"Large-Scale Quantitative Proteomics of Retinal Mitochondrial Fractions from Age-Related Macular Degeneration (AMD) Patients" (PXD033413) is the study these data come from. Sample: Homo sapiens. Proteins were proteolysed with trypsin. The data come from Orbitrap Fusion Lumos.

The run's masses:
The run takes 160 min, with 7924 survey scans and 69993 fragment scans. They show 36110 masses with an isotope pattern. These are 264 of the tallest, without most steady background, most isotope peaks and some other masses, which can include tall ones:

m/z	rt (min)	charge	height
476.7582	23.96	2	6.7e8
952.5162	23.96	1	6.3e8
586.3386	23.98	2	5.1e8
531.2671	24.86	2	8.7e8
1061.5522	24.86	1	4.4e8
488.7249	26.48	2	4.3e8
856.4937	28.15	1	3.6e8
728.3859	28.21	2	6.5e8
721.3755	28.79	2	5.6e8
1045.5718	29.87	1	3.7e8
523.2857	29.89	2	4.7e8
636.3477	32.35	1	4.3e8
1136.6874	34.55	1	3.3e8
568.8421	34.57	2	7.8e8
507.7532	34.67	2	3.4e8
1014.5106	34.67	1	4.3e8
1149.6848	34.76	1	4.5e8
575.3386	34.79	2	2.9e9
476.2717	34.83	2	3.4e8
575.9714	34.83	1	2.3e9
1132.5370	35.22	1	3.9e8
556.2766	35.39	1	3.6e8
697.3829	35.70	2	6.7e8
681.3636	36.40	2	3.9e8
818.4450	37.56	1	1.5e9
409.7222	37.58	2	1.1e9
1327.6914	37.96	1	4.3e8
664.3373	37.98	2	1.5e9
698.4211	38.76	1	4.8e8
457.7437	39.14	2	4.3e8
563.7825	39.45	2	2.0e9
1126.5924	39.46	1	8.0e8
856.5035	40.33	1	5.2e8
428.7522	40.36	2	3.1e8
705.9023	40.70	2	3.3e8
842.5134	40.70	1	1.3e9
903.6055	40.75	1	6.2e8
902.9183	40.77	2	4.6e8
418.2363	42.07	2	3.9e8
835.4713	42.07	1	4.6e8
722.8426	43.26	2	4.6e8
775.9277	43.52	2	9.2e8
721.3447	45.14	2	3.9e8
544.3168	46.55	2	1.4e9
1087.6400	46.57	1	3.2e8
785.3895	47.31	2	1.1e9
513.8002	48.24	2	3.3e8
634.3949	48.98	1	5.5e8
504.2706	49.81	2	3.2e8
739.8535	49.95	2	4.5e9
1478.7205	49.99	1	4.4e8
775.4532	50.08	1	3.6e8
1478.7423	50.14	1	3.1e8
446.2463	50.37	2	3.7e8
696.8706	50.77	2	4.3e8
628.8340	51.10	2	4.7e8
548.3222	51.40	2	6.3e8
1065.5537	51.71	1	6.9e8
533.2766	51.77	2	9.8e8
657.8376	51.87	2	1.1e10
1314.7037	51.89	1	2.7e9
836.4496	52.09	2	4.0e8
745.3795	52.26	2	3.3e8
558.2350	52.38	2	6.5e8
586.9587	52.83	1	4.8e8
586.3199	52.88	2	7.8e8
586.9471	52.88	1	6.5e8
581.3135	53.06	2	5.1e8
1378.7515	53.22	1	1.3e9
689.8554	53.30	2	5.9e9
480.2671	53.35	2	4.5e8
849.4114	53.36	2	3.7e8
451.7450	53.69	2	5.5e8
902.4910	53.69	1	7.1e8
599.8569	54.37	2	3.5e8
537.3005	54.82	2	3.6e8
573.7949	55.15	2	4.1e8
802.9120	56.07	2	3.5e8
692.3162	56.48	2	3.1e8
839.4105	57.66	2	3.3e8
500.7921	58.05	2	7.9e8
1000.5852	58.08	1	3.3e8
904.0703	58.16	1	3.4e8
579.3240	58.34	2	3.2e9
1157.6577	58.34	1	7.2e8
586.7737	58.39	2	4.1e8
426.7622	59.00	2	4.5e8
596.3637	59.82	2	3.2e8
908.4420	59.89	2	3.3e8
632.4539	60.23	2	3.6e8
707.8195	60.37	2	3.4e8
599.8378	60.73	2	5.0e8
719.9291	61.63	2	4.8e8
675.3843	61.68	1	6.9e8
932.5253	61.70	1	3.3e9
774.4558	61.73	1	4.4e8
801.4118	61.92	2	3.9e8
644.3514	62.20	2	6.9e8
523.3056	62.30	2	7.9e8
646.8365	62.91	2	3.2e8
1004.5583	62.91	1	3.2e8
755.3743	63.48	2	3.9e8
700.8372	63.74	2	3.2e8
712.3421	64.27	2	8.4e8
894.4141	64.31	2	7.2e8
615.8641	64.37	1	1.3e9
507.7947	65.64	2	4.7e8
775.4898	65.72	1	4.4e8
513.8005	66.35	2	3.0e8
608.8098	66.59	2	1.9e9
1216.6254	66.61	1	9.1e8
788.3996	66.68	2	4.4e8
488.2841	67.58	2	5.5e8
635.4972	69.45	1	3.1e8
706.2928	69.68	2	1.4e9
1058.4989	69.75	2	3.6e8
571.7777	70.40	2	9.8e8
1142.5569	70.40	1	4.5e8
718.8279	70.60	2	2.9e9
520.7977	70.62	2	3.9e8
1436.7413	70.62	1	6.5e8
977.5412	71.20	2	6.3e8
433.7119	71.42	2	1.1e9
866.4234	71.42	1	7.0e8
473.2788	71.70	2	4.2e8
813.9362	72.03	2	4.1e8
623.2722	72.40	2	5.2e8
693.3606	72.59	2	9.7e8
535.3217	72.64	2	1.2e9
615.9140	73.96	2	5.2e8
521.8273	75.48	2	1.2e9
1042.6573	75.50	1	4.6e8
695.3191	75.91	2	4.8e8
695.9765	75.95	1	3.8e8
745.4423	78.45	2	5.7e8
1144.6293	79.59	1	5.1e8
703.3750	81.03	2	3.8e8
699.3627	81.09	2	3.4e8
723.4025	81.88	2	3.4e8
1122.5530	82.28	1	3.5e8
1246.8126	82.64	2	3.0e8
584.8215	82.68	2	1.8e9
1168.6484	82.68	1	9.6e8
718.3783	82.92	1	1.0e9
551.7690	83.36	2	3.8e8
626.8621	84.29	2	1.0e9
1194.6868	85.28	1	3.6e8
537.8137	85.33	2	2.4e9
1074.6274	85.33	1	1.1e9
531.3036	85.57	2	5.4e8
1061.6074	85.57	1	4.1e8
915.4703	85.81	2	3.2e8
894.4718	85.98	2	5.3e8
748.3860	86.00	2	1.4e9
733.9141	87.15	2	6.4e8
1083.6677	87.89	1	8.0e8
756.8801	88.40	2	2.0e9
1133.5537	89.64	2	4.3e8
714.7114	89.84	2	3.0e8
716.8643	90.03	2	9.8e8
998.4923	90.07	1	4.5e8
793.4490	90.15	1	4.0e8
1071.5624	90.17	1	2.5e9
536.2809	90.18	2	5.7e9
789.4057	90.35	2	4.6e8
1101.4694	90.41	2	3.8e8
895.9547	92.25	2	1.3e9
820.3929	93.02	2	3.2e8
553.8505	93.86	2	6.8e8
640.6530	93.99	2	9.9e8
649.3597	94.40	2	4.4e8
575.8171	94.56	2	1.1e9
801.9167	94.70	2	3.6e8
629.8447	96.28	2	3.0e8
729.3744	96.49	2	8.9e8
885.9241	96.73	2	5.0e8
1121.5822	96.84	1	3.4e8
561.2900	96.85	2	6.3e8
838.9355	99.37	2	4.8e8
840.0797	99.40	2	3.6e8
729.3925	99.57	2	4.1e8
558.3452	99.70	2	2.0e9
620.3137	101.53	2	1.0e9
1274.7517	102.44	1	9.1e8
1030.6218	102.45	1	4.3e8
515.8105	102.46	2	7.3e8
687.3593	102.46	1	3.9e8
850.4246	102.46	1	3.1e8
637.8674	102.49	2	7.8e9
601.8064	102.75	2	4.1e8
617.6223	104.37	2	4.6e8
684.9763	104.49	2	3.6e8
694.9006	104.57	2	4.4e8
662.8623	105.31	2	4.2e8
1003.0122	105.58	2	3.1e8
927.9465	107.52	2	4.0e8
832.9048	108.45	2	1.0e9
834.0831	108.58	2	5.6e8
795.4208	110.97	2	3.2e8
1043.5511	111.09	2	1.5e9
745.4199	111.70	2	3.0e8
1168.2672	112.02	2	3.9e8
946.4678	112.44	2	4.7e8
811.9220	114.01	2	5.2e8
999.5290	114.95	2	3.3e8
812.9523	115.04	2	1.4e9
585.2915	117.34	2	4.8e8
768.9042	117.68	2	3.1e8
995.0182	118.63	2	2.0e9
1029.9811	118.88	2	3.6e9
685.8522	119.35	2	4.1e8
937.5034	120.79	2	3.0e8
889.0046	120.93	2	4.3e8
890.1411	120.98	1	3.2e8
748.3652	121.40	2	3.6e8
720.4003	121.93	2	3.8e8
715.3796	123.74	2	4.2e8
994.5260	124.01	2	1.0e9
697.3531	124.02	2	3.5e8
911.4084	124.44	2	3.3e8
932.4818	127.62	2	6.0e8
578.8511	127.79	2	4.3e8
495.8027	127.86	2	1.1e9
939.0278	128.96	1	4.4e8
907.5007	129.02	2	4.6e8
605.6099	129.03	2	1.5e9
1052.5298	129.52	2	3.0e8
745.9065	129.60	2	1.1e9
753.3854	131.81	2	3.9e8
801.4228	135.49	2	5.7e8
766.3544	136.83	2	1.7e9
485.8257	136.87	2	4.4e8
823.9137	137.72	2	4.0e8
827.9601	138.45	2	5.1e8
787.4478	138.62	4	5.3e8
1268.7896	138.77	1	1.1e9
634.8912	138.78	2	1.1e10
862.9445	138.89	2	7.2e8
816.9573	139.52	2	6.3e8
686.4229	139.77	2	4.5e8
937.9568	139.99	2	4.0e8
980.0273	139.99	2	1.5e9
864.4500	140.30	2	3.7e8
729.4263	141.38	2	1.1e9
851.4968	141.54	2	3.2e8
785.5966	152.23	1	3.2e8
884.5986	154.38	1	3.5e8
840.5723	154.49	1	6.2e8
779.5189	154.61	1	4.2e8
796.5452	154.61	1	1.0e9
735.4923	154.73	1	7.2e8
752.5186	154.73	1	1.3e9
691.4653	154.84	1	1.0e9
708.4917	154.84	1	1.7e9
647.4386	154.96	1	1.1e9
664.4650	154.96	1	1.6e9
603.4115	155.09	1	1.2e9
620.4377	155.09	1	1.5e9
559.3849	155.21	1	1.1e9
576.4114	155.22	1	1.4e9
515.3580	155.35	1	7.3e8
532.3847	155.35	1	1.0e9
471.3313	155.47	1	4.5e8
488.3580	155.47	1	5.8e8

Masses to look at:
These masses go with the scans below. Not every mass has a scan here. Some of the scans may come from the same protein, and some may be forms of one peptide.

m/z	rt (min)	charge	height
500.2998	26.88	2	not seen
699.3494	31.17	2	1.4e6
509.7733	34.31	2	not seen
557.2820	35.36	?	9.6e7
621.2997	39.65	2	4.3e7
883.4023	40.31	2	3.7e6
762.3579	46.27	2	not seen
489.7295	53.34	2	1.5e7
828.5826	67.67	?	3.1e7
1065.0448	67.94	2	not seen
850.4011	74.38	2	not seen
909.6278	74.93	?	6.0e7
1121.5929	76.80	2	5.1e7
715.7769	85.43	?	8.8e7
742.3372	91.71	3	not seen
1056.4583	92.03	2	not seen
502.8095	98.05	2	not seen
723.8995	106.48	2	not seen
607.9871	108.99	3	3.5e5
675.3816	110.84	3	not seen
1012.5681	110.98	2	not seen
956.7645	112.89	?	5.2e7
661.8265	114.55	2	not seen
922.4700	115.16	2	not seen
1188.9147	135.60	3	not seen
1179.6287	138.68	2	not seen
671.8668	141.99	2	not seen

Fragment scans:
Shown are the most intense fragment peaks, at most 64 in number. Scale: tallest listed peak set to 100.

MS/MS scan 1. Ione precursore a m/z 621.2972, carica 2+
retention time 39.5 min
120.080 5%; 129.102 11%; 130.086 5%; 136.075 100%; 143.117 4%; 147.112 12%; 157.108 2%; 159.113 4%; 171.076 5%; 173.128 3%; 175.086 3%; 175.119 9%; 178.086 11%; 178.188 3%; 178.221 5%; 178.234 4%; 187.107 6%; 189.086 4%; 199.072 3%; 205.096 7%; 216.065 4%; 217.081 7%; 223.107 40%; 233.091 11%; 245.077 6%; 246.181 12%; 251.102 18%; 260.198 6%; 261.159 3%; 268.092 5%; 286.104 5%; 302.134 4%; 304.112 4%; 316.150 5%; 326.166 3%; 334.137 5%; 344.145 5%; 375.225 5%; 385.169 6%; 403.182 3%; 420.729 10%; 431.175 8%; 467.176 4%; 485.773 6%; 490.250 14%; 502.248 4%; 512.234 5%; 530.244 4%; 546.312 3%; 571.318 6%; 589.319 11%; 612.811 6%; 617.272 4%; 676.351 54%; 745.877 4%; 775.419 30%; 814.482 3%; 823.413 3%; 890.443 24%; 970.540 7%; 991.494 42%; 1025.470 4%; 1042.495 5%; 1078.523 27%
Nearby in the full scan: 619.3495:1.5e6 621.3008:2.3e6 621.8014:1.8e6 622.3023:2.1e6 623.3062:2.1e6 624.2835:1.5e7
Putative peptide: YSTDVSVDEVK
Confidence in the match: 99%
Close rivals: -
Source protein: Glutamate dehydrogenase 1, mitochondrial (GLUD1, P00367) (or a close relative)
Fragment matches:
| m/z | ion |
|---|---|
| 136.075 | imm(Y) |
| 676.351 | y6 |
| 991.494 | y9 |
| 223.107 | a2 |
| 775.419 | y7 |
| 1078.523 | y10 |
| 890.443 | y8 |
| 251.102 | b2 |
| 490.250 | y4 |
| 147.112 | y1 |
| 246.181 | y2 |
| 589.319 | y5 |
| 129.102 | y1-H2O |
| 233.091 | b2-H2O |
| 431.175 | internal-SVDE |
| 217.081 | internal-TD |
| 187.107 | internal-VS |
| 245.077 | internal-DE |
| 316.150 | internal-TDV |
| 171.076 | internal-ST-H2O |
| 344.145 | internal-VDE |
| 375.225 | y3 |
| 286.104 | internal-STD-H2O |
| 334.137 | b3-H2O |
| 130.086 | y1-NH3 |
| 467.176 | b4 |
| 304.112 | internal-STD |
| 302.134 | internal-DVS |
| 159.113 | internal-VS-CO |
| 189.086 | internal-ST |
| 403.182 | internal-STDV |
| 199.072 | internal-TD-H2O |

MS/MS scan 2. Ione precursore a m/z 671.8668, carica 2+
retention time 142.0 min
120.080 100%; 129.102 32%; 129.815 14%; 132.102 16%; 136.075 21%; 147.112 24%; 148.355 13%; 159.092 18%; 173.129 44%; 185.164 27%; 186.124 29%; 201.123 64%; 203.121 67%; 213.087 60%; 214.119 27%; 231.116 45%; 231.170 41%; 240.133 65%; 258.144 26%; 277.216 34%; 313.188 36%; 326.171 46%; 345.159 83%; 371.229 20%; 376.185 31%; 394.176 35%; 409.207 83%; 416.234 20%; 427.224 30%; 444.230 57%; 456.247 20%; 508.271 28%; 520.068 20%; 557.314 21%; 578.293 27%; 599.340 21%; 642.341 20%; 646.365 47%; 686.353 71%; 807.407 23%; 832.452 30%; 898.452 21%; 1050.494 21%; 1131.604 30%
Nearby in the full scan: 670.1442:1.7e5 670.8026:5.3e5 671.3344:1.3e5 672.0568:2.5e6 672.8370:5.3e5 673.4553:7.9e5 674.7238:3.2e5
Putative peptide: MVNVLEPDITVI
Confidence in the match: 99%
Close rivals: -
Source protein: Transmembrane protein with metallophosphoesterase domain (TMPPE, Q6ZT21)
Fragment matches:
| m/z | ion |
|---|---|
| 345.159 | b3 |
| 686.353 | b6 |
| 203.121 | a2 |
| 444.230 | b4 |
| 326.171 | internal-PDI |
| 231.116 | b2 |
| 231.170 | y2 |
| 313.188 | internal-VNV |
| 557.314 | b5 |
| 416.234 | a4 |
| 456.247 | internal-NVLE |
| 132.102 | y1 |

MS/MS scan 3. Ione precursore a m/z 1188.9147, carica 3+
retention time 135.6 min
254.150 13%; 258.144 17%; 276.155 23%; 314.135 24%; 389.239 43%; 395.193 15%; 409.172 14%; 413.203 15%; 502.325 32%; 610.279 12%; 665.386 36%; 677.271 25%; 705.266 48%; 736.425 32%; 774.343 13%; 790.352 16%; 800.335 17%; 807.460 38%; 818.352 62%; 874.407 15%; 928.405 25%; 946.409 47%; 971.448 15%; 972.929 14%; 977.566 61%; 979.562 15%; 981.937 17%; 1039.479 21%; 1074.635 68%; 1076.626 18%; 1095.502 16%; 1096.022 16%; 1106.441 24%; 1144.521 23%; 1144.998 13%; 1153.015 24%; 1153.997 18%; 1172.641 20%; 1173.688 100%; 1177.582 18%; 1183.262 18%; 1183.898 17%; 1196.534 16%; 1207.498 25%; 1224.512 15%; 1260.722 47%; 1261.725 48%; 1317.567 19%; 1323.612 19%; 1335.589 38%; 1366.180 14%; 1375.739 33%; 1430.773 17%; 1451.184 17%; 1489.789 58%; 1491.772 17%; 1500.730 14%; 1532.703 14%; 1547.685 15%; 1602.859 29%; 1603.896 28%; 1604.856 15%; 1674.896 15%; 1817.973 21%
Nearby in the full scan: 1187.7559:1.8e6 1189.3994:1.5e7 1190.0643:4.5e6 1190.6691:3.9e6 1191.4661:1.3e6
Putative peptide: ESGYMHIQC(cam)TKPDTVGSALNDSPVGLAAYILEK
Confidence in the match: 99%
Close rivals: -
Source protein: Epoxide hydrolase 1 (EPHX1, P07099)
Fragment matches:
| m/z | ion |
|---|---|
| 1173.688 | y11 |
| 818.352 | b7 |
| 977.566 | y9 |
| 1489.789 | y14 |
| 1261.725 | y12 isotope |
| 705.266 | b6 |
| 1260.722 | y12 |
| 946.409 | b8 |
| 389.239 | y3 |
| 1335.589 | b11 |
| 807.460 | y7 |
| 665.386 | y5 |
| 1375.739 | y13 |
| 502.325 | y4 |
| 736.425 | y6 |
| 1602.859 | y15 |
| 1207.498 | b10 |
| 928.405 | b8-H2O |
| 677.271 | a6 |
| 1153.015 | b21++ |
| 1106.441 | b9 |
| 314.135 | internal-PDT |
| 276.155 | y2 |
| 1817.973 | y18 |
| 1317.567 | b11-H2O |
| 1076.626 | y10 |
| 258.144 | y2-H2O |
| 800.335 | b7-H2O |
| 981.937 | b18++ |
| 1196.534 | b22++ |
| 790.352 | a7 |
| 1095.502 | b20++ |
| 413.203 | internal-PDTV |
| 972.929 | b18-H2O++ |
| 254.150 | internal-PVG |
| 774.343 | b13++ |

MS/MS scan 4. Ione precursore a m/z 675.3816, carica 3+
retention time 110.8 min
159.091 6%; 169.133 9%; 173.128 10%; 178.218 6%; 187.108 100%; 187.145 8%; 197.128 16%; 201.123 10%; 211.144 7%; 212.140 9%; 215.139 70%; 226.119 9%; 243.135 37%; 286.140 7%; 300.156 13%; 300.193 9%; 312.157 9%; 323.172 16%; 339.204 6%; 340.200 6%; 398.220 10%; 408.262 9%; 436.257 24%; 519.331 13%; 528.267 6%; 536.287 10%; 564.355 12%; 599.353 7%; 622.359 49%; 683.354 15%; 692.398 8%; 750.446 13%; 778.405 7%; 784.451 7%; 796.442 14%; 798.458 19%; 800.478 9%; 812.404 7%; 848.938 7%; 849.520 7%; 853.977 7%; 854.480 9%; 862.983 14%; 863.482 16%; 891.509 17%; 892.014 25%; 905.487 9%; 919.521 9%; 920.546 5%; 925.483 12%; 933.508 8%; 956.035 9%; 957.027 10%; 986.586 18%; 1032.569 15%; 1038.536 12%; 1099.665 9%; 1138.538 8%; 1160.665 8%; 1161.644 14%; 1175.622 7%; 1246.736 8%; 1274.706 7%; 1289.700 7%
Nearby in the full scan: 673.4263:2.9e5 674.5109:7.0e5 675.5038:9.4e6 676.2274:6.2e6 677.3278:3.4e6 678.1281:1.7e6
Putative peptide: IEGLDIHFIHVKPPQLPA
Confidence in the match: 99%
Close rivals: -
Source protein: Epoxide hydrolase 1 (EPHX1, P07099)
Fragment matches:
| m/z | ion |
|---|---|
| 187.108 | y2 |
| 215.139 | a2 |
| 622.359 | y6 |
| 243.135 | b2 |
| 892.014 | y16++ isotope |
| 436.257 | internal-PPQL |
| 986.586 | y9 |
| 891.509 | y16++ |
| 863.482 | b15++ isotope |
| 323.172 | internal-PPQ |
| 862.983 | b15++ |
| 750.446 | y7 |
| 300.156 | b3 |
| 925.483 | b8 |
| 398.220 | internal-IHF |
| 919.521 | b16++ |
| 956.035 | y17++ |
| 226.119 | internal-PQ |
| 300.193 | y3 |
| 854.480 | b15-NH3++ |
| 1099.665 | y10 |
| 692.398 | y12++ |
| 1246.736 | y11 |
| 211.144 | internal-LP |
| 1274.706 | b11 |
| 286.140 | internal-GLD |
| 1175.622 | b10 |
| 849.520 | y8 |
| 853.977 | b15-H2O++ |
| 778.405 | b7 |
| 528.267 | b5 |
| 339.204 | internal-PQL |

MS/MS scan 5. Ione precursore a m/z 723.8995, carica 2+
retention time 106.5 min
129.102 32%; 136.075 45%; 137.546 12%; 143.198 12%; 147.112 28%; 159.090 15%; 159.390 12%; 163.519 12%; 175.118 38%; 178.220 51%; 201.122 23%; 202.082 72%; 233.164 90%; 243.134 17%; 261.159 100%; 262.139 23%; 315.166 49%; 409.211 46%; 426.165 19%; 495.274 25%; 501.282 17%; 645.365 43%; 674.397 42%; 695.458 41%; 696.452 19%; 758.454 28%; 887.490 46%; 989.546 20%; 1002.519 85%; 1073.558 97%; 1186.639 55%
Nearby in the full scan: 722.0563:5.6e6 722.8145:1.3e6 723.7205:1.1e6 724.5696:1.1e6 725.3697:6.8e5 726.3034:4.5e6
Putative peptide: LFIADEIQTGLAR
Confidence in the match: 99%
Close rivals: -
Source protein: Ornithine aminotransferase, mitochondrial (OAT, P04181)
Fragment matches:
| m/z | ion |
|---|---|
| 261.159 | b2 |
| 1073.558 | y10 |
| 233.164 | a2 |
| 1002.519 | y9 |
| 1186.639 | y11 |
| 887.490 | y8 |
| 645.365 | y6 |
| 175.118 | y1 |
| 758.454 | y7 |
| 243.134 | internal-EI |

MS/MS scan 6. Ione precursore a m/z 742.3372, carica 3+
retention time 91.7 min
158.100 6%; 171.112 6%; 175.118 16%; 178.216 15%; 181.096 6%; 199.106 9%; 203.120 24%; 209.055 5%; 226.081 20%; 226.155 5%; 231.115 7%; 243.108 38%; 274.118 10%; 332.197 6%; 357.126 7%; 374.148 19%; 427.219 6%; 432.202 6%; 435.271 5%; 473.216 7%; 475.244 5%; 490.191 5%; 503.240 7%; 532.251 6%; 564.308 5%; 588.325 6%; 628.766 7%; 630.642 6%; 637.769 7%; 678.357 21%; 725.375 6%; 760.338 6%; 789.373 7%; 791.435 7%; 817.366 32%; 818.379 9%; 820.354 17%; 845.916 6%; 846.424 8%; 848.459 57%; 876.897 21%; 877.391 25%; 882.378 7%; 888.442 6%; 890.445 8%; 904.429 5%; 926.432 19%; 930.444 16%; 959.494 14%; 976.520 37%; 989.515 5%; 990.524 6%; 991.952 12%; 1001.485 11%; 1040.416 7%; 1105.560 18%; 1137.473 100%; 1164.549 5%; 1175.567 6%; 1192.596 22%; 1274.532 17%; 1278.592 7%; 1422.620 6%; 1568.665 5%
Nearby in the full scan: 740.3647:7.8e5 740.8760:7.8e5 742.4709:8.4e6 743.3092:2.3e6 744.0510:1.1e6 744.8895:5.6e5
Putative peptide: NQMVIAFFHPYC(cam)NAGGGGER
Confidence in the match: 99%
Close rivals: -
Source protein: GDP-Man:Man(3)GlcNAc(2)-PP-Dol alpha-1,2-mannosyltransferase (ALG11, Q2TAA5)
Fragment matches:
| m/z | ion |
|---|---|
| 1137.473 | y11 |
| 243.108 | b2 |
| 877.391 | y16++ isotope |
| 876.897 | y16++ |
| 226.081 | b2-NH3 |
| 926.432 | y17++ |
| 374.148 | b3 |
| 1274.532 | y12 |
| 820.354 | y15++ |
| 175.118 | y1 |
| 991.952 | y18++ |
| 628.766 | y12-H2O++ |
| 473.216 | b4 |
| 357.126 | b3-NH3 |
| 1040.416 | y10 |
| 503.240 | internal-AFFH |
| 637.769 | y12++ |
| 181.096 | y3++ |
| 432.202 | internal-FFH |
| 332.197 | internal-IAF |
| 532.251 | y6 |
| 1568.665 | y14 |
Probable co-eluting peptide: GSFSEQGINEFLR (2+, m/z 742.36): y3 435.271, y5 678.357, y6 791.435, y7 848.459, y8 976.520, y9 1105.560, y10 1192.596

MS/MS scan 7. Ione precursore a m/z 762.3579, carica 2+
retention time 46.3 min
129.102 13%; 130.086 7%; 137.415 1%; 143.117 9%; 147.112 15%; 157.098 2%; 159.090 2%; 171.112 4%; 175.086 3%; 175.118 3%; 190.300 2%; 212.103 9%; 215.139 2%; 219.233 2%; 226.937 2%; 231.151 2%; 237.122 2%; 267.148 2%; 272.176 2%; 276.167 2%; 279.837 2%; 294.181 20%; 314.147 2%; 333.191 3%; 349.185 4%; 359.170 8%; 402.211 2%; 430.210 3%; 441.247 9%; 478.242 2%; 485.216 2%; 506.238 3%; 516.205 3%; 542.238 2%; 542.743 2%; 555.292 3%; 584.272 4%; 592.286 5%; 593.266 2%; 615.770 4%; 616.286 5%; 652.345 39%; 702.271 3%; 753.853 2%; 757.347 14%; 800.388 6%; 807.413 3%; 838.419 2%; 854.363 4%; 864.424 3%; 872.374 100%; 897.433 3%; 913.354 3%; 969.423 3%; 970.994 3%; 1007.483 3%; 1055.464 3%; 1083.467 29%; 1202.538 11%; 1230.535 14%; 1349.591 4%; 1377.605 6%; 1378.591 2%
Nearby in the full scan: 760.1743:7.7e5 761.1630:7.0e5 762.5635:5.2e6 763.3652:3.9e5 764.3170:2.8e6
Putative peptide: AVADREDDPNFFK
Confidence in the match: 99%
Close rivals: -
Source protein: Glutamate dehydrogenase 1, mitochondrial (GLUD1, P00367)
Fragment matches:
| m/z | ion |
|---|---|
| 872.374 | b8 |
| 652.345 | y5 |
| 1083.467 | b10 |
| 294.181 | y2 |
| 147.112 | y1 |
| 757.347 | b7 |
| 1230.535 | b11 |
| 129.102 | y1-H2O |
| 1202.538 | a11 |
| 212.103 | internal-PN |
| 441.247 | y3 |
| 143.117 | a2 |
| 359.170 | internal-PNF |
| 130.086 | y1-NH3 |
| 1377.605 | b12 |
| 171.112 | b2 |
| 615.770 | b11++ |
| 854.363 | b8-H2O |
| 584.272 | y9++ |
| 555.292 | y4 |
| 516.205 | internal-DRED |
| 969.423 | b9 |
| 506.238 | internal-PNFF |
| 485.216 | b9++ |
| 753.853 | precursor-NH3++ |
| 542.743 | b10++ isotope |
| 542.238 | b10++ |

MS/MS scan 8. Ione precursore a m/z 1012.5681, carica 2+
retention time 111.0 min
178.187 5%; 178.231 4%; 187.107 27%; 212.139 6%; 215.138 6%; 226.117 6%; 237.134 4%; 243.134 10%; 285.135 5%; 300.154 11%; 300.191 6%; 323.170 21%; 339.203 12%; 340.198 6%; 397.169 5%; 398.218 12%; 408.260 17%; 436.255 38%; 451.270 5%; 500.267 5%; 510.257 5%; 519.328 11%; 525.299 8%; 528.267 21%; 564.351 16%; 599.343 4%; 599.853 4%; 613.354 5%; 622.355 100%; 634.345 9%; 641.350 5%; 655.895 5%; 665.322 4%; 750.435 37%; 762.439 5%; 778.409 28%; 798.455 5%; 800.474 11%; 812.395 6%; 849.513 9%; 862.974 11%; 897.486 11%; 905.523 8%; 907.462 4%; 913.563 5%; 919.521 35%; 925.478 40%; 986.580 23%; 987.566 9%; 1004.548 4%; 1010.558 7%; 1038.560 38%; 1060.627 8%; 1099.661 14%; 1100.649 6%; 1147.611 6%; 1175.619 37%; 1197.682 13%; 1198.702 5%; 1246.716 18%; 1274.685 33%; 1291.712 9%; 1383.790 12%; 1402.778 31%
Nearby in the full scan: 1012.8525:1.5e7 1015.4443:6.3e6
The same neutral mass as scan 4, in a different charge state and at about the same time. Shared peaks include that scan's b16++, y2, y3, y6, y8, y9, y10 and y11.
Putative peptide: IEGLDIHFIHVKPPQLPA
Confidence in the match: 99%
Close rivals: -
Source protein: Epoxide hydrolase 1 (EPHX1, P07099)
Fragment matches:
| m/z | ion |
|---|---|
| 622.355 | y6 |
| 925.478 | b8 |
| 436.255 | internal-PPQL |
| 1038.560 | b9 |
| 1175.619 | b10 |
| 919.521 | b16++ |
| 1274.685 | b11 |
| 1402.778 | b12 |
| 778.409 | b7 |
| 187.107 | y2 |
| 986.580 | y9 |
| 323.170 | internal-PPQ |
| 528.267 | b5 |
| 1246.716 | y11 |
| 1099.661 | y10 |
| 1383.790 | y12 |
| 339.203 | internal-PQL |
| 398.218 | internal-IHF |
| 897.486 | a8 |
| 300.154 | b3 |
| 862.974 | b15++ |
| 243.134 | b2 |
| 849.513 | y8 |
| 525.299 | y5 |
| 300.191 | y3 |
| 226.117 | internal-PQ |
| 215.138 | a2 |
| 285.135 | internal-HF |
| 613.354 | a6 |
| 510.257 | b5-H2O |
| 641.350 | b6 |
| 500.267 | a5 |
| 907.462 | b8-H2O |
| 237.134 | internal-HV |

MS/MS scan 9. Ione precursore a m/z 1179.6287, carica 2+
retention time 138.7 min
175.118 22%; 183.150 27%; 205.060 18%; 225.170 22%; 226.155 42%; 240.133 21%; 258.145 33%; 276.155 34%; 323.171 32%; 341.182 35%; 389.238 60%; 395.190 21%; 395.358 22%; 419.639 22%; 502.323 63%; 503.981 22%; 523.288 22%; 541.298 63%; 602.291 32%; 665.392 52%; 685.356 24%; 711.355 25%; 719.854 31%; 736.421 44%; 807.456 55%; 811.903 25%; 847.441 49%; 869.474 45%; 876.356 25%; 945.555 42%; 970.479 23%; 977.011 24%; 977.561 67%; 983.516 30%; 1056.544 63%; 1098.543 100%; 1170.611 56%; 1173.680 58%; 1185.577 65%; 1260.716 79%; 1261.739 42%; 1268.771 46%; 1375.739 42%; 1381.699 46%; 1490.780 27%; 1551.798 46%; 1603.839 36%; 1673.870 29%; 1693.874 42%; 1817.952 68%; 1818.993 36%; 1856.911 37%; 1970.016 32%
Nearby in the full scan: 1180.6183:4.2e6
Against scan 3, the neutral mass is about 1206.48 Da lighter. Recurring here: scan 3's y5, y6, y7, y9, y11, y12, y13 and y18.
Putative peptide: KPDTVGSALNDSPVGLAAYILEK
Confidence in the match: 99%
Close rivals: -
Source protein: Epoxide hydrolase 1 (EPHX1, P07099)
Fragment matches:
| m/z | ion |
|---|---|
| 1098.543 | b11 |
| 1260.716 | y12 |
| 1817.952 | y18 |
| 977.561 | y9 |
| 1185.577 | b12 |
| 541.298 | b5 |
| 502.323 | y4 |
| 389.238 | y3 |
| 1173.680 | y11 |
| 1170.611 | precursor-H2O++ |
| 807.456 | y7 |
| 665.392 | y5 |
| 847.441 | b18++ |
| 1551.798 | b16 |
| 1381.699 | b14 |
| 869.474 | b9 |
| 736.421 | y6 |
| 226.155 | b2 |
| 1375.739 | y13 |
| 1693.874 | b18 |
| 1856.911 | b19 |
| 341.182 | b3 |
| 276.155 | y2 |
| 258.145 | y2-H2O |
| 323.171 | b3-H2O |
| 1970.016 | b20 |
| 719.854 | b15++ |
| 983.516 | b10 |
| 711.355 | b15-NH3++ |
| 977.011 | b20-NH3++ |
| 685.356 | b7 |
| 523.288 | b5-H2O |

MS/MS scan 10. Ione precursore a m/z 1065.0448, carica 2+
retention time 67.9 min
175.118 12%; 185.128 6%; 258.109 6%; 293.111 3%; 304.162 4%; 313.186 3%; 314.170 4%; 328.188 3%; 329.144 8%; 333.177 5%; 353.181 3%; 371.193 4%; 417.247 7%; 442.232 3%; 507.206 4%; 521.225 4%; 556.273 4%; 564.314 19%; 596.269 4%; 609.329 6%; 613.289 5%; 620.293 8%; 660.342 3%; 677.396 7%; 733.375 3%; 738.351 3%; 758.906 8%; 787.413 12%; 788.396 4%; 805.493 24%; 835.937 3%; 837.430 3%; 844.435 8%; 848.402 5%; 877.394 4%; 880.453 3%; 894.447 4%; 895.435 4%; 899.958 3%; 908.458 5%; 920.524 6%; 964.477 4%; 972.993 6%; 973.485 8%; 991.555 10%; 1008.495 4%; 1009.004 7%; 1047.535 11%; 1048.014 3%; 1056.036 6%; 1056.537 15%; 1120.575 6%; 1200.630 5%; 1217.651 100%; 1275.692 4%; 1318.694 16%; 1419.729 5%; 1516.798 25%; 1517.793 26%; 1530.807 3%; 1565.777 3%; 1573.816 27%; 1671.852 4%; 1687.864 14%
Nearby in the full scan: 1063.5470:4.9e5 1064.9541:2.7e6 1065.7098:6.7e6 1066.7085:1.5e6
Putative peptide: IAEGANGPTTPEADKIFLER
Confidence in the match: 99%
Close rivals: -
Source protein: Glutamate dehydrogenase 1, mitochondrial (GLUD1, P00367) (or a close relative)
Fragment matches:
| m/z | ion |
|---|---|
| 1217.651 | y10 |
| 1573.816 | y14 |
| 1517.793 | y13 isotope |
| 1516.798 | y13 |
| 805.493 | y6 |
| 564.314 | y4 |
| 1318.694 | y11 |
| 1056.537 | precursor-NH3++ |
| 1687.864 | y15 |
| 175.118 | y1 |
| 787.413 | y14++ |
| 991.555 | y8 |
| 844.435 | y15++ |
| 329.144 | internal-AEGA |
| 758.906 | y13++ |
| 417.247 | y3 |
| 677.396 | y5 |
| 1009.004 | y19++ isotope |
| 609.329 | y10++ |
| 258.109 | internal-AEG |
| 920.524 | y7 |
| 1056.036 | precursor-H2O++ |
| 185.128 | b2 |
| 972.993 | y18++ |
| 1419.729 | y12 |
| 908.458 | y17++ |
| 613.289 | b7 |
| 1200.630 | y10-NH3 |
| 304.162 | y2 |
| 371.193 | b4 |
| 596.269 | b7-NH3 |
| 314.170 | b3 |
| 1008.495 | y19++ |
| 556.273 | b6 |
| 964.477 | y18-NH3++ |
| 899.958 | y17-NH3++ |
| 1565.777 | b16 |
| 442.232 | b5 |
| 353.181 | b4-H2O |

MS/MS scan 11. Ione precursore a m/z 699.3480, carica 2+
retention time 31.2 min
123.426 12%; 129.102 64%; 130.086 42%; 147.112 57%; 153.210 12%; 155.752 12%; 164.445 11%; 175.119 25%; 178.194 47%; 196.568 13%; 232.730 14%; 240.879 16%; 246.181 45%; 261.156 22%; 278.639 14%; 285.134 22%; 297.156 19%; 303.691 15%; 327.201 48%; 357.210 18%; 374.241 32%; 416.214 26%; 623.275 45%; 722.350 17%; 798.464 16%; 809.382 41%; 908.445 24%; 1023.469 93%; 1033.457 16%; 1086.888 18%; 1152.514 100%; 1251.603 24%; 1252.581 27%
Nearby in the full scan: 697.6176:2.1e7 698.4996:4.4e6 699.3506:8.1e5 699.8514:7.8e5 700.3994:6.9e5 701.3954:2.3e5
Relative to scan 1, this peptide measures about 156.10 Da heavier. The peaks in common include that scan's y1 and y2. Moved by the same mass: scan 1's b4 to 623.275 (b5 here).
Putative peptide: RYSTDVSVDEVK
Confidence in the match: 99%
Close rivals: -
Source protein: Glutamate dehydrogenase 1, mitochondrial (GLUD1, P00367) (or a close relative)
Fragment matches:
| m/z | ion |
|---|---|
| 1152.514 | b10 |
| 1023.469 | b9 |
| 129.102 | y1-H2O |
| 147.112 | y1 |
| 623.275 | b5 |
| 246.181 | y2 |
| 130.086 | y1-NH3 |
| 809.382 | b7 |
| 908.445 | b8 |
| 357.210 | y3-H2O |
| 722.350 | b6 |

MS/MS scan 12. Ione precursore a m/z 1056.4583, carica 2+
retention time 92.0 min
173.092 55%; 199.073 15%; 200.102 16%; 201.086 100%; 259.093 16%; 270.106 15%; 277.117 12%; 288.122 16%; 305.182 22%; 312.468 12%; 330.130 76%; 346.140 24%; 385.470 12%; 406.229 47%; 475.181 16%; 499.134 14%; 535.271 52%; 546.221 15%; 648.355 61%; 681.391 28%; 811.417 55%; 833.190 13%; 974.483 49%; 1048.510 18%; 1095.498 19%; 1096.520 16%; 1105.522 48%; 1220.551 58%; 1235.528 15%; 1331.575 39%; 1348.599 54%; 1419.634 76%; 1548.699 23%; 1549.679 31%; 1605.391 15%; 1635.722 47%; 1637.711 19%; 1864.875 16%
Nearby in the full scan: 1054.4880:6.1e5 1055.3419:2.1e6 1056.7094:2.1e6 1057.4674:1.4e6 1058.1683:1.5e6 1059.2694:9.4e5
Putative peptide: AEEFSEAQDMYYLETSAK
Confidence in the match: 99%
Close rivals: -
Source protein: Ras-related protein Rab-30 (RAB30, Q15771)
Fragment matches:
| m/z | ion |
|---|---|
| 201.086 | b2 |
| 1419.634 | y12 |
| 330.130 | b3 |
| 648.355 | y6 |
| 1220.551 | y10 |
| 173.092 | a2 |
| 811.417 | y7 |
| 1348.599 | y11 |
| 535.271 | y5 |
| 974.483 | y8 |
| 1105.522 | y9 |
| 1635.722 | y14 |
| 406.229 | y4 |
| 1331.575 | y11-NH3 |
| 1548.699 | y13 |
| 305.182 | y3 |
| 259.093 | internal-EE |
| 200.102 | internal-AQ |
| 546.221 | b5-H2O |
| 277.117 | internal-EF |

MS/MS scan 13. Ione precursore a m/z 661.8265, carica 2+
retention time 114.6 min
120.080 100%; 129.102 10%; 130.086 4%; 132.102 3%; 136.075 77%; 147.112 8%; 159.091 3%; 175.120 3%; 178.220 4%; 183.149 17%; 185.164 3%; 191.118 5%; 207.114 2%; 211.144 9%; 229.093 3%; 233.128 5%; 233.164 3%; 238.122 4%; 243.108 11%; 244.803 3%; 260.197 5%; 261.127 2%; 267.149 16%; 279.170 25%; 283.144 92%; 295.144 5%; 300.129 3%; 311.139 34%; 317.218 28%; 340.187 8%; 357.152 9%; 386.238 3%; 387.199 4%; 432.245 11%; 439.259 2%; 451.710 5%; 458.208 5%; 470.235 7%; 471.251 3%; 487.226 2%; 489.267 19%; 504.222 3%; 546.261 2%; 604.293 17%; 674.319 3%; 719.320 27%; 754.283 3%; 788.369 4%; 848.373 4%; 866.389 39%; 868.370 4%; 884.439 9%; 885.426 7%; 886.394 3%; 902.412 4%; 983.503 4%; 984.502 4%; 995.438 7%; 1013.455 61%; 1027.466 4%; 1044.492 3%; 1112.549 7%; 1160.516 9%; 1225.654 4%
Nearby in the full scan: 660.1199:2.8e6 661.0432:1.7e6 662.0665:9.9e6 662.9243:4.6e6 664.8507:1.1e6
Putative peptide: NQNIGFNNAAFI
Confidence in the match: 95%
Close rivals: -
Source protein: GDP-Man:Man(3)GlcNAc(2)-PP-Dol alpha-1,2-mannosyltransferase (ALG11, Q2TAA5)
Fragment matches:
| m/z | ion |
|---|---|
| 120.080 | imm(F) |
| 279.170 | y2 |
| 243.108 | b2 |
| 357.152 | b3 |
| 470.235 | b4 |
| 1027.466 | b10-NH3 |
| 788.369 | b7 |
| 902.412 | b8 |
| 674.319 | b6 |
| 1044.492 | b10 |
| 300.129 | internal-NNA |
| 132.102 | y1 |

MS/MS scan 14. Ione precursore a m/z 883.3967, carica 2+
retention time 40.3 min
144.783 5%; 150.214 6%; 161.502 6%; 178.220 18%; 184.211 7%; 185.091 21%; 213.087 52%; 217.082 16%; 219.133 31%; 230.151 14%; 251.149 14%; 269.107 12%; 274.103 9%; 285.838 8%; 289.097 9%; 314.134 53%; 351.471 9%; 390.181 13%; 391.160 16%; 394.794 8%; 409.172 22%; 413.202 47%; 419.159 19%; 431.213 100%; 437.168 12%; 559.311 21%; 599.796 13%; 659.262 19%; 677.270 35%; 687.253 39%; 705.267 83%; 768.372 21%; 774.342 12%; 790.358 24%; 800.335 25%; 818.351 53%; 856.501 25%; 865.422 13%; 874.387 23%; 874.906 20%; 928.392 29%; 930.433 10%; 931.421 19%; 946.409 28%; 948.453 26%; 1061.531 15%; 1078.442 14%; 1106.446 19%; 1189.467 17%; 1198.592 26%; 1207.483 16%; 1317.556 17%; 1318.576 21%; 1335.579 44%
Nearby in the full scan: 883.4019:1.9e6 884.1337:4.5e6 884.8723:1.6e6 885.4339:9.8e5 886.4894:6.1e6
Relative to scan 3, this peptide measures about 1798.94 Da lighter. Shared peaks include that scan's b6, b7, b8, b9, b10, b11 and b13++.
Putative peptide: ESGYMHIQC(cam)TKPDTV
Confidence in the match: 99%
Close rivals: -
Source protein: Epoxide hydrolase 1 (EPHX1, P07099)
Fragment matches:
| m/z | ion |
|---|---|
| 431.213 | y4 |
| 705.267 | b6 |
| 314.134 | internal-PDT |
| 818.351 | b7 |
| 213.087 | internal-PD |
| 413.202 | y4-H2O |
| 1335.579 | b11 |
| 687.253 | b6-H2O |
| 677.270 | a6 |
| 219.133 | y2 |
| 928.392 | b8-H2O |
| 946.409 | b8 |
| 948.453 | y8 |
| 1198.592 | y10 |
| 800.335 | b7-H2O |
| 790.358 | a7 |
| 874.387 | precursor-H2O++ |
| 409.172 | a4 |
| 559.311 | y5 |
| 1318.576 | b11-NH3 |
| 185.091 | internal-PD-CO |
| 1106.446 | b9 |
| 931.421 | y8-NH3 |
| 419.159 | b4-H2O |
| 1189.467 | b10-H2O |
| 1317.556 | b11-H2O |
| 217.082 | b2 |
| 1207.483 | b10 |
| 1061.531 | y9 |
| 251.149 | internal-HI |
| 230.151 | internal-TK |
| 1078.442 | a9 |
| 390.181 | internal-C(cam)TK |
| 599.796 | y10++ |
| 437.168 | b4 |
| 269.107 | internal-MH |
| 774.342 | b13++ |
| 930.433 | y8-H2O |
| 274.103 | b3 |
| 289.097 | internal-QC(cam) |

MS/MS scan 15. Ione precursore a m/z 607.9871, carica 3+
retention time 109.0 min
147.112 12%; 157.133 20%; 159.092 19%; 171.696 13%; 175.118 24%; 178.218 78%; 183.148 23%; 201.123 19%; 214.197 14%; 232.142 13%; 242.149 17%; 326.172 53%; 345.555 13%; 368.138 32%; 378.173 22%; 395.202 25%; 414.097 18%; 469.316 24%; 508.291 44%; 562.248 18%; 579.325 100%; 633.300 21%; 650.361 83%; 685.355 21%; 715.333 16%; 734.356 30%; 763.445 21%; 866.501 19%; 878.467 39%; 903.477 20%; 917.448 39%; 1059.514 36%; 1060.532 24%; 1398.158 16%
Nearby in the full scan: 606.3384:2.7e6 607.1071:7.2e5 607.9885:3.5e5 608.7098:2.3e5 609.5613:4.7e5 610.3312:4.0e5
Putative peptide: NNKFETPLDLAALYGR
Confidence in the match: 99%
Close rivals: -
Source protein: Ankyrin repeat and SAM domain-containing protein 1A (ANKS1A, Q92625)
Fragment matches:
| m/z | ion |
|---|---|
| 579.325 | y5 |
| 650.361 | y6 |
| 326.172 | internal-PLD |
| 508.291 | y4 |
| 878.467 | y8 |
| 1059.514 | b9 |
| 734.356 | b6 |
| 395.202 | y3 |
| 175.118 | y1 |
| 378.173 | y3-NH3 |
| 633.300 | b5 |
| 763.445 | y7 |
| 232.142 | y2 |

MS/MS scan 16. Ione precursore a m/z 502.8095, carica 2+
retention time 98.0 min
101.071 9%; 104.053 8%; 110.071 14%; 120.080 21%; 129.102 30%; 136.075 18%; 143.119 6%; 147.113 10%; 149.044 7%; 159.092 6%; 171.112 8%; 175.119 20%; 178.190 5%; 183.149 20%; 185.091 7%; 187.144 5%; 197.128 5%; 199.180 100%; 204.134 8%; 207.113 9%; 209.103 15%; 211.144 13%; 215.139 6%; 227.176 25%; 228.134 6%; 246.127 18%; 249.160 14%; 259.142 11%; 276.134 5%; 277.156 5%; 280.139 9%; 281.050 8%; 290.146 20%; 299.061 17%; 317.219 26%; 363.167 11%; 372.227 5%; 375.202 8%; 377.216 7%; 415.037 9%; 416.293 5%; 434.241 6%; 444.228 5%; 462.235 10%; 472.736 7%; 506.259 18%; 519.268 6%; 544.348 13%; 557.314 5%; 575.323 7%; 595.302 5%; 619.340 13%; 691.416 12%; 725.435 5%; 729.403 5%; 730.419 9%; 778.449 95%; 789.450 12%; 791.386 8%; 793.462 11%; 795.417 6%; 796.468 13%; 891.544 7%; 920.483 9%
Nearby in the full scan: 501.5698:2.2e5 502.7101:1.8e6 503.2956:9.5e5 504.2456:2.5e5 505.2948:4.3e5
Putative peptide: LISFGAVLGK
Confidence in the match: 99%
Close rivals: -
Source protein: Ammonium transporter Rh type A (RHAG, Q02094) (or a close relative)
Fragment matches:
| m/z | ion |
|---|---|
| 199.180 | a2 |
| 778.449 | y8 |
| 129.102 | y1-H2O |
| 317.219 | y3 |
| 227.176 | b2 |
| 120.080 | imm(F) |
| 544.348 | y6 |
| 691.416 | y7 |
| 363.167 | internal-SFGA |
| 147.113 | y1 |
| 204.134 | y2 |
| 375.202 | internal-FGAV |
| 891.544 | y9 |
| 228.134 | internal-GAV |
| 416.293 | y4 |
| 276.134 | internal-FGA |

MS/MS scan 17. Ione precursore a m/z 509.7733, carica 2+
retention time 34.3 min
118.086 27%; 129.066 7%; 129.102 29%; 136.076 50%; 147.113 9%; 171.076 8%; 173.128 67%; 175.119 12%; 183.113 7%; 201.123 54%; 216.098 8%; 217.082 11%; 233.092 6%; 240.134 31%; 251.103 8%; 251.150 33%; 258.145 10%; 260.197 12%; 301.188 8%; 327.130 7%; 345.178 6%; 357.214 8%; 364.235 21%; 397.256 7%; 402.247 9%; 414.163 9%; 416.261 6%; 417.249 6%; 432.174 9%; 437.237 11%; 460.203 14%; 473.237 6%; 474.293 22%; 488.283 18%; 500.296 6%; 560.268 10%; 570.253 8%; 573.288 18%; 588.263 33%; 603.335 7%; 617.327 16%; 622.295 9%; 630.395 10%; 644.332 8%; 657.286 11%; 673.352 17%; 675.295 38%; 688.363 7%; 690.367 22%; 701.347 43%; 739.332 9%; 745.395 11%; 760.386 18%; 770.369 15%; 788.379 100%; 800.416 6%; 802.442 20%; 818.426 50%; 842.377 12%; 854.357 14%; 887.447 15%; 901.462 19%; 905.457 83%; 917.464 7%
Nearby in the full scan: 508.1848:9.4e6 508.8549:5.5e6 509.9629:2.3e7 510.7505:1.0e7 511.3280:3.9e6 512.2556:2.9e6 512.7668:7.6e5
Putative peptide: ISGASEKDIV
Confidence in the match: 99%
Close rivals: -
Source protein: Glutamate dehydrogenase 1, mitochondrial (GLUD1, P00367) (or a close relative)
Fragment matches:
| m/z | ion |
|---|---|
| 788.379 | b8 |
| 905.457 | y9 |
| 173.128 | a2 |
| 201.123 | b2 |
| 818.426 | y8 |
| 240.134 | b3-H2O |
| 118.086 | y1 |
| 690.367 | y6 |
| 474.293 | y4 |
| 901.462 | b9 |
| 760.386 | a8 |
| 673.352 | b7 |
| 770.369 | b8-H2O |
| 887.447 | y9-H2O |
| 460.203 | internal-SEKD |
| 217.082 | internal-SE |
| 258.145 | b3 |
| 216.098 | internal-SGA |
| 357.214 | internal-KDI |
| 129.066 | internal-GA |
| 183.113 | b2-H2O |
| 603.335 | y5 |
| 345.178 | internal-SEK |
| 800.416 | y8-H2O |

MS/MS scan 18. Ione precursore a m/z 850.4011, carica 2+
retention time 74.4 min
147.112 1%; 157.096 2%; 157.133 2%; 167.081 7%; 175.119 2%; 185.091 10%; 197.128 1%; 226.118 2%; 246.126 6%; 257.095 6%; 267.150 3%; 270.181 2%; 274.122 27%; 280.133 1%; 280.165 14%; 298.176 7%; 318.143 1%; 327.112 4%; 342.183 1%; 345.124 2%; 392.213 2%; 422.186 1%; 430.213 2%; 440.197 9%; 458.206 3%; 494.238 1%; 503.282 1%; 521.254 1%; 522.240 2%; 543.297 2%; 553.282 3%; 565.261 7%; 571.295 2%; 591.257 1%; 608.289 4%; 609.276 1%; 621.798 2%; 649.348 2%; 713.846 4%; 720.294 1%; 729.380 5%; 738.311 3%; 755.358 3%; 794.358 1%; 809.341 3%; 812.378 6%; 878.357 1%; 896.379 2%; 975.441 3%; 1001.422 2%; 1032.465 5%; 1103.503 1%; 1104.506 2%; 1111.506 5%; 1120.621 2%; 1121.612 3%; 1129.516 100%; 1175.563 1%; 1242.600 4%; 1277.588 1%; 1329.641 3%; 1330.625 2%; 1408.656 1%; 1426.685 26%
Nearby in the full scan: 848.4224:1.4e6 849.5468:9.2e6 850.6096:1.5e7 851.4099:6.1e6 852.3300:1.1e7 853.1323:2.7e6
Putative peptide: IC(cam)PSIPGYGFSEASSK
Confidence in the match: 99%
Close rivals: -
Source protein: Epoxide hydrolase 1 (EPHX1, P07099)
Fragment matches:
| m/z | ion |
|---|---|
| 1129.516 | y11 |
| 274.122 | b2 |
| 1426.685 | y14 |
| 280.165 | internal-PSI-H2O |
| 185.091 | internal-PS |
| 440.197 | b4-H2O |
| 565.261 | y11++ |
| 167.081 | internal-PS-H2O |
| 298.176 | internal-PSI |
| 812.378 | y8 |
| 246.126 | a2 |
| 1032.465 | y10 |
| 1111.506 | y11-H2O |
| 608.289 | y6 |
| 713.846 | y14++ |
| 327.112 | internal-C(cam)PS-H2O |
| 1242.600 | y12 |
| 458.206 | b4 |
| 975.441 | y9 |
| 755.358 | y7 |
| 553.282 | b5-H2O |
| 1329.641 | y13 |
| 392.213 | y4 |
| 543.297 | a5 |
| 621.798 | y12++ |
| 430.213 | a4 |
| 571.295 | b5 |
| 345.124 | internal-C(cam)PS |
| 157.096 | internal-PS-CO |
| 591.257 | y6-NH3 |
| 147.112 | y1 |
| 318.143 | internal-PGY |
| 521.254 | y5 |

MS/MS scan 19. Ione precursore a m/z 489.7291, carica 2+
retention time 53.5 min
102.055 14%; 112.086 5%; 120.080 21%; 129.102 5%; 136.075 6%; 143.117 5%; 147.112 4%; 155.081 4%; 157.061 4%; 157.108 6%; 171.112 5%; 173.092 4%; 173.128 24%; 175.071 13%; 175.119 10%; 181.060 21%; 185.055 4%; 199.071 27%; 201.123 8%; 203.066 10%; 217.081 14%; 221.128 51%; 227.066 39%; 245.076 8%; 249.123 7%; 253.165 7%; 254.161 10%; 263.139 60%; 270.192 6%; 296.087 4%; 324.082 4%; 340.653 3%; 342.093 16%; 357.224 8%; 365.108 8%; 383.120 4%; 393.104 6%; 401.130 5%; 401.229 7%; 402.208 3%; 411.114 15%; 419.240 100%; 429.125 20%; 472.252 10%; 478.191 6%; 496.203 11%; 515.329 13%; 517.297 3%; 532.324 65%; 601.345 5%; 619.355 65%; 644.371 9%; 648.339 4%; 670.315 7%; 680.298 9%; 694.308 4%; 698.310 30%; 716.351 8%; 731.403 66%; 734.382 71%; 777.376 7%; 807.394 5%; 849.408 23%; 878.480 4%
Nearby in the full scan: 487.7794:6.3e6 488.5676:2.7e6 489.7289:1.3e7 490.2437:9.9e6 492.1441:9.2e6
Putative peptide: EDDSIRPF
Confidence in the match: 99%
Close rivals: -
Source protein: Epoxide hydrolase 1 (EPHX1, P07099)
Fragment matches:
| m/z | ion |
|---|---|
| 419.240 | y3 |
| 734.382 | y6 |
| 532.324 | y4 |
| 619.355 | y5 |
| 263.139 | y2 |
| 227.066 | b2-H2O |
| 698.310 | b6-H2O |
| 173.128 | internal-SI-CO |
| 849.408 | y7 |
| 120.080 | imm(F) |
| 429.125 | b4-H2O |
| 342.093 | b3-H2O |
| 217.081 | a2 |
| 102.055 | a1 |
| 175.071 | internal-DS-CO |
| 472.252 | internal-DSIR |
| 203.066 | internal-DS |
| 254.161 | internal-RP |
| 357.224 | internal-SIR |
| 245.076 | b2 |
| 201.123 | internal-SI |
| 401.229 | y3-H2O |
| 270.192 | internal-IR |
| 112.086 | imm(R-NH3) |
| 601.345 | y5-H2O |
| 185.055 | internal-DS-H2O |
| 402.208 | y3-NH3 |

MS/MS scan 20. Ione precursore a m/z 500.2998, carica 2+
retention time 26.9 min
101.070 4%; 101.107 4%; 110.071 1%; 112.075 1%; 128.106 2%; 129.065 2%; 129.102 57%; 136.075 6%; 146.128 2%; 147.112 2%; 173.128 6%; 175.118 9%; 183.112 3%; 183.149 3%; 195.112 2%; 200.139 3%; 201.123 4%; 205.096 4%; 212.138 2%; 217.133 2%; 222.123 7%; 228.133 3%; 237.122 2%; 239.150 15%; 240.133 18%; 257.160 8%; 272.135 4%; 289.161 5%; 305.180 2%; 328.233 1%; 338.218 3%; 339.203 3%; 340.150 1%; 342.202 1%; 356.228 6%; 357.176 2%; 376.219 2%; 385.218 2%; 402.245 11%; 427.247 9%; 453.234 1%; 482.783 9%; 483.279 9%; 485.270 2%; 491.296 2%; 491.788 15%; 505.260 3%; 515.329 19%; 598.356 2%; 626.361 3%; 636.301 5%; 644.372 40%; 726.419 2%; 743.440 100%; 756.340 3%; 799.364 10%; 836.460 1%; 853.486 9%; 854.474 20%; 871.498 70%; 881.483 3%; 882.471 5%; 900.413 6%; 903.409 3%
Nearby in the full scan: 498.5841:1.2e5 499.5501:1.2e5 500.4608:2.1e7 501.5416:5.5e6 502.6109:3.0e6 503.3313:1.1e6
Putative peptide: KQVEILNR
Confidence in the match: 99%
Close rivals: -
Source protein: Epoxide hydrolase 1 (EPHX1, P07099)
Fragment matches:
| m/z | ion |
|---|---|
| 743.440 | y6 |
| 871.498 | y7 |
| 644.372 | y5 |
| 854.474 | y7-NH3 |
| 515.329 | y4 |
| 240.133 | b2-NH3 |
| 491.788 | precursor-NH3++ |
| 239.150 | b2-H2O |
| 402.245 | y3 |
| 427.247 | y7-H2O++ |
| 853.486 | y7-H2O |
| 175.118 | y1 |
| 257.160 | b2 |
| 356.228 | b3 |
| 289.161 | y2 |
| 272.135 | y2-NH3 |
| 101.107 | a1 |
| 101.070 | imm(Q) |
| 338.218 | b3-H2O |
| 200.139 | internal-QV-CO |
| 339.203 | b3-NH3 |
| 626.361 | y5-H2O |
| 228.133 | internal-QV |
| 598.356 | b5 |
| 491.296 | precursor-H2O++ |
| 385.218 | y3-NH3 |
| 726.419 | y6-NH3 |
| 357.176 | internal-QVE |
| 485.270 | b4 |
| 342.202 | internal-VEI |
| 328.233 | a3 |

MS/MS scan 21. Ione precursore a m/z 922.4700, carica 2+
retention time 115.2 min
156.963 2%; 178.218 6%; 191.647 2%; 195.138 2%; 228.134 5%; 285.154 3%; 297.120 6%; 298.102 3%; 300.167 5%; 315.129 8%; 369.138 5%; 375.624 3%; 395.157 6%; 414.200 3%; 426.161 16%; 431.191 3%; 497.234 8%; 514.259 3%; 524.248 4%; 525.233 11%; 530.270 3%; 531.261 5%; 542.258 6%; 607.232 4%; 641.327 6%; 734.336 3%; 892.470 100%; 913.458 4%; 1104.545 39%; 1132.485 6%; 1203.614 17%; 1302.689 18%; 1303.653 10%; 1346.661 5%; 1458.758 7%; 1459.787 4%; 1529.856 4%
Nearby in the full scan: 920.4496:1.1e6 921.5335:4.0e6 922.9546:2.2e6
Putative peptide: QGEAGVVVPDPGYLMGVR
Confidence in the match: 90%
Close rivals: -
Source protein: Ornithine aminotransferase, mitochondrial (OAT, P04181)
Fragment matches:
| m/z | ion |
|---|---|
| 892.470 | y8 |
| 1104.545 | y10 |
| 1302.689 | y12 |
| 1203.614 | y11 |
| 426.161 | b5-NH3 |
| 525.233 | b6-NH3 |
| 315.129 | b3 |
| 1458.758 | y14 |
| 542.258 | b6 |
| 641.327 | b7 |
| 297.120 | b3-H2O |
| 228.134 | internal-AGV |
| 369.138 | b4-NH3 |
| 524.248 | b6-H2O |
| 913.458 | precursor-H2O++ |
| 298.102 | b3-NH3 |
| 514.259 | a6 |

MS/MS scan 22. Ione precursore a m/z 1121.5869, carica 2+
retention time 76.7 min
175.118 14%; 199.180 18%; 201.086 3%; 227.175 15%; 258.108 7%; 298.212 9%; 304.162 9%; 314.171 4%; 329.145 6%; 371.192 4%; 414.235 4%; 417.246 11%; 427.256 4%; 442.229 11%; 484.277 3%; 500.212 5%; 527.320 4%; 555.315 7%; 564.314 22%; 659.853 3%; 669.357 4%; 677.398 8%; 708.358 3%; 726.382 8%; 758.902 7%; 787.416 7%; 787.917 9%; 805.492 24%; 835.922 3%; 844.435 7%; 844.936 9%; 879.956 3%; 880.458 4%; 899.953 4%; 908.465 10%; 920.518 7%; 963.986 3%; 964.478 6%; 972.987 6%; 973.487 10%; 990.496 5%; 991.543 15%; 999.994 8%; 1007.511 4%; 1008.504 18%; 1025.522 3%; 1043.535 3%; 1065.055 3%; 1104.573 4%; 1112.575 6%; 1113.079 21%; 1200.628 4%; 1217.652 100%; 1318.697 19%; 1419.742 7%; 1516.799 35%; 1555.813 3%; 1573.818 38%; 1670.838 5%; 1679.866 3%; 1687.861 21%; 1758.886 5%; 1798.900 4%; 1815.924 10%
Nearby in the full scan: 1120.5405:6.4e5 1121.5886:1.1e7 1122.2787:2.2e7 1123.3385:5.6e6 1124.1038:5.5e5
Relative to scan 10, this peptide measures about 113.08 Da heavier. Shared peaks include scan 10's y13++, y14, y14++, y15, y15++, y17++, y18++ and y19++. Shifted by that mass: that scan's b2 to 298.212 (b3 here), b3 to 427.256 (b4 here), b4 to 484.277 (b5 here), b5 to 555.315 (b6 here), b6 to 669.357 (b7 here).
Putative peptide: IIAEGANGPTTPEADKIFLER
Confidence in the match: 99%
Close rivals: -
Source protein: Glutamate dehydrogenase 1, mitochondrial (GLUD1, P00367) (or a close relative)
Fragment matches:
| m/z | ion |
|---|---|
| 1217.652 | y10 |
| 1573.818 | y14 |
| 1516.799 | y13 |
| 805.492 | y6 |
| 564.314 | y4 |
| 1687.861 | y15 |
| 1113.079 | precursor-NH3++ |
| 1318.697 | y11 |
| 199.180 | a2 |
| 1008.504 | y19++ |
| 227.175 | b2 |
| 175.118 | y1 |
| 417.246 | y3 |
| 1815.924 | y17 |
| 908.465 | y17++ |
| 973.487 | y18++ isotope |
| 844.936 | y15++ isotope |
| 298.212 | b3 |
| 787.917 | y14++ isotope |
| 304.162 | y2 |
| 999.994 | y19-NH3++ |
| 726.382 | b8 |
| 677.398 | y5 |
| 258.108 | internal-AEG |
| 844.435 | y15++ |
| 787.416 | y14++ |
| 1419.742 | y12 |
| 758.902 | y13++ |
| 555.315 | b6 |
| 920.518 | y7 |
| 972.987 | y18++ |
| 964.478 | y18-NH3++ |
| 329.145 | internal-AEGA |
| 1112.575 | precursor-H2O++ |
| 1670.838 | y15-NH3 |
| 1758.886 | y16 |
| 1104.573 | b12-H2O |
| 527.320 | a6 |
| 371.192 | internal-IAEG |
| 669.357 | b7 |
| 1007.511 | b11-H2O |
| 1200.628 | y10-NH3 |
| 880.458 | y16++ isotope |
| 1798.900 | y17-NH3 |
| 314.171 | internal-IAE |
| 427.256 | b4 |
| 899.953 | y17-NH3++ |
| 484.277 | b5 |
| 201.086 | internal-AE |
| 963.986 | y18-H2O++ |
| 835.922 | y15-NH3++ |
| 879.956 | y16++ |
| 659.853 | y11++ |
| 1025.522 | b11 |
| 1065.055 | y20++ |
| 1555.813 | y14-H2O |

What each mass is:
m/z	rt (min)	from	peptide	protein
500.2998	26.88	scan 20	KQVEILNR	EPHX1
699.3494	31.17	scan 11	RYSTDVSVDEVK	GLUD1 (or a close relative)
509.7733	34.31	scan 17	ISGASEKDIV	GLUD1 (or a close relative)
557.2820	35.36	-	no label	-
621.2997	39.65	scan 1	YSTDVSVDEVK	GLUD1 (or a close relative)
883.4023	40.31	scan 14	ESGYMHIQC(cam)TKPDTV	EPHX1
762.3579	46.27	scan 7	AVADREDDPNFFK	GLUD1
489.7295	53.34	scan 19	EDDSIRPF	EPHX1
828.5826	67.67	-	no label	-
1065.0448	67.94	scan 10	IAEGANGPTTPEADKIFLER	GLUD1 (or a close relative)
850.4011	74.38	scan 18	IC(cam)PSIPGYGFSEASSK	EPHX1
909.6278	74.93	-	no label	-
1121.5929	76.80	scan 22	IIAEGANGPTTPEADKIFLER	GLUD1 (or a close relative)
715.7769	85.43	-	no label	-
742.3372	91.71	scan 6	NQMVIAFFHPYC(cam)NAGGGGER	ALG11
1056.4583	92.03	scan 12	AEEFSEAQDMYYLETSAK	RAB30
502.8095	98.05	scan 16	LISFGAVLGK	RHAG (or a close relative)
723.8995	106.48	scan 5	LFIADEIQTGLAR	OAT
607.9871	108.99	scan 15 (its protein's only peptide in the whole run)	NNKFETPLDLAALYGR	ANKS1A (rests on one peptide)
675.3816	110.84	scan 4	IEGLDIHFIHVKPPQLPA	EPHX1
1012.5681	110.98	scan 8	IEGLDIHFIHVKPPQLPA	EPHX1
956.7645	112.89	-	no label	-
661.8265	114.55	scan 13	NQNIGFNNAAFI	ALG11
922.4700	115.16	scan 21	QGEAGVVVPDPGYLMGVR	OAT
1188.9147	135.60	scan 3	ESGYMHIQC(cam)TKPDTVGSALNDSPVGLAAYILEK	EPHX1
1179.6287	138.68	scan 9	KPDTVGSALNDSPVGLAAYILEK	EPHX1
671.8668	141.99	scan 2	MVNVLEPDITVI	TMPPE

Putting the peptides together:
- Scans 1, 7, 10, 11, 17 and 22: 6 peptides of Glutamate dehydrogenase 1, mitochondrial (GLUD1, P00367). These scans cover residues 56-68, 151-162, 400-420 and 497-506 of its 558 residues. 5 of the peptides could also come from a close relative.
- Scans 3, 4, 8, 9, 14, 18, 19 and 20: 7 peptides of Epoxide hydrolase 1 (EPHX1, P07099). These scans cover residues 44-51, 105-112, 120-137, 181-196 and 296-328 of its 455 residues.
- Scans 5 and 21: 2 peptides of Ornithine aminotransferase, mitochondrial (OAT, P04181). These scans cover residues 233-250 and 259-271 of its 439 residues.
- Scans 6 and 13: 2 peptides of GDP-Man:Man(3)GlcNAc(2)-PP-Dol alpha-1,2-mannosyltransferase (ALG11, Q2TAA5). These scans cover residues 61-80 and 212-223 of its 492 residues.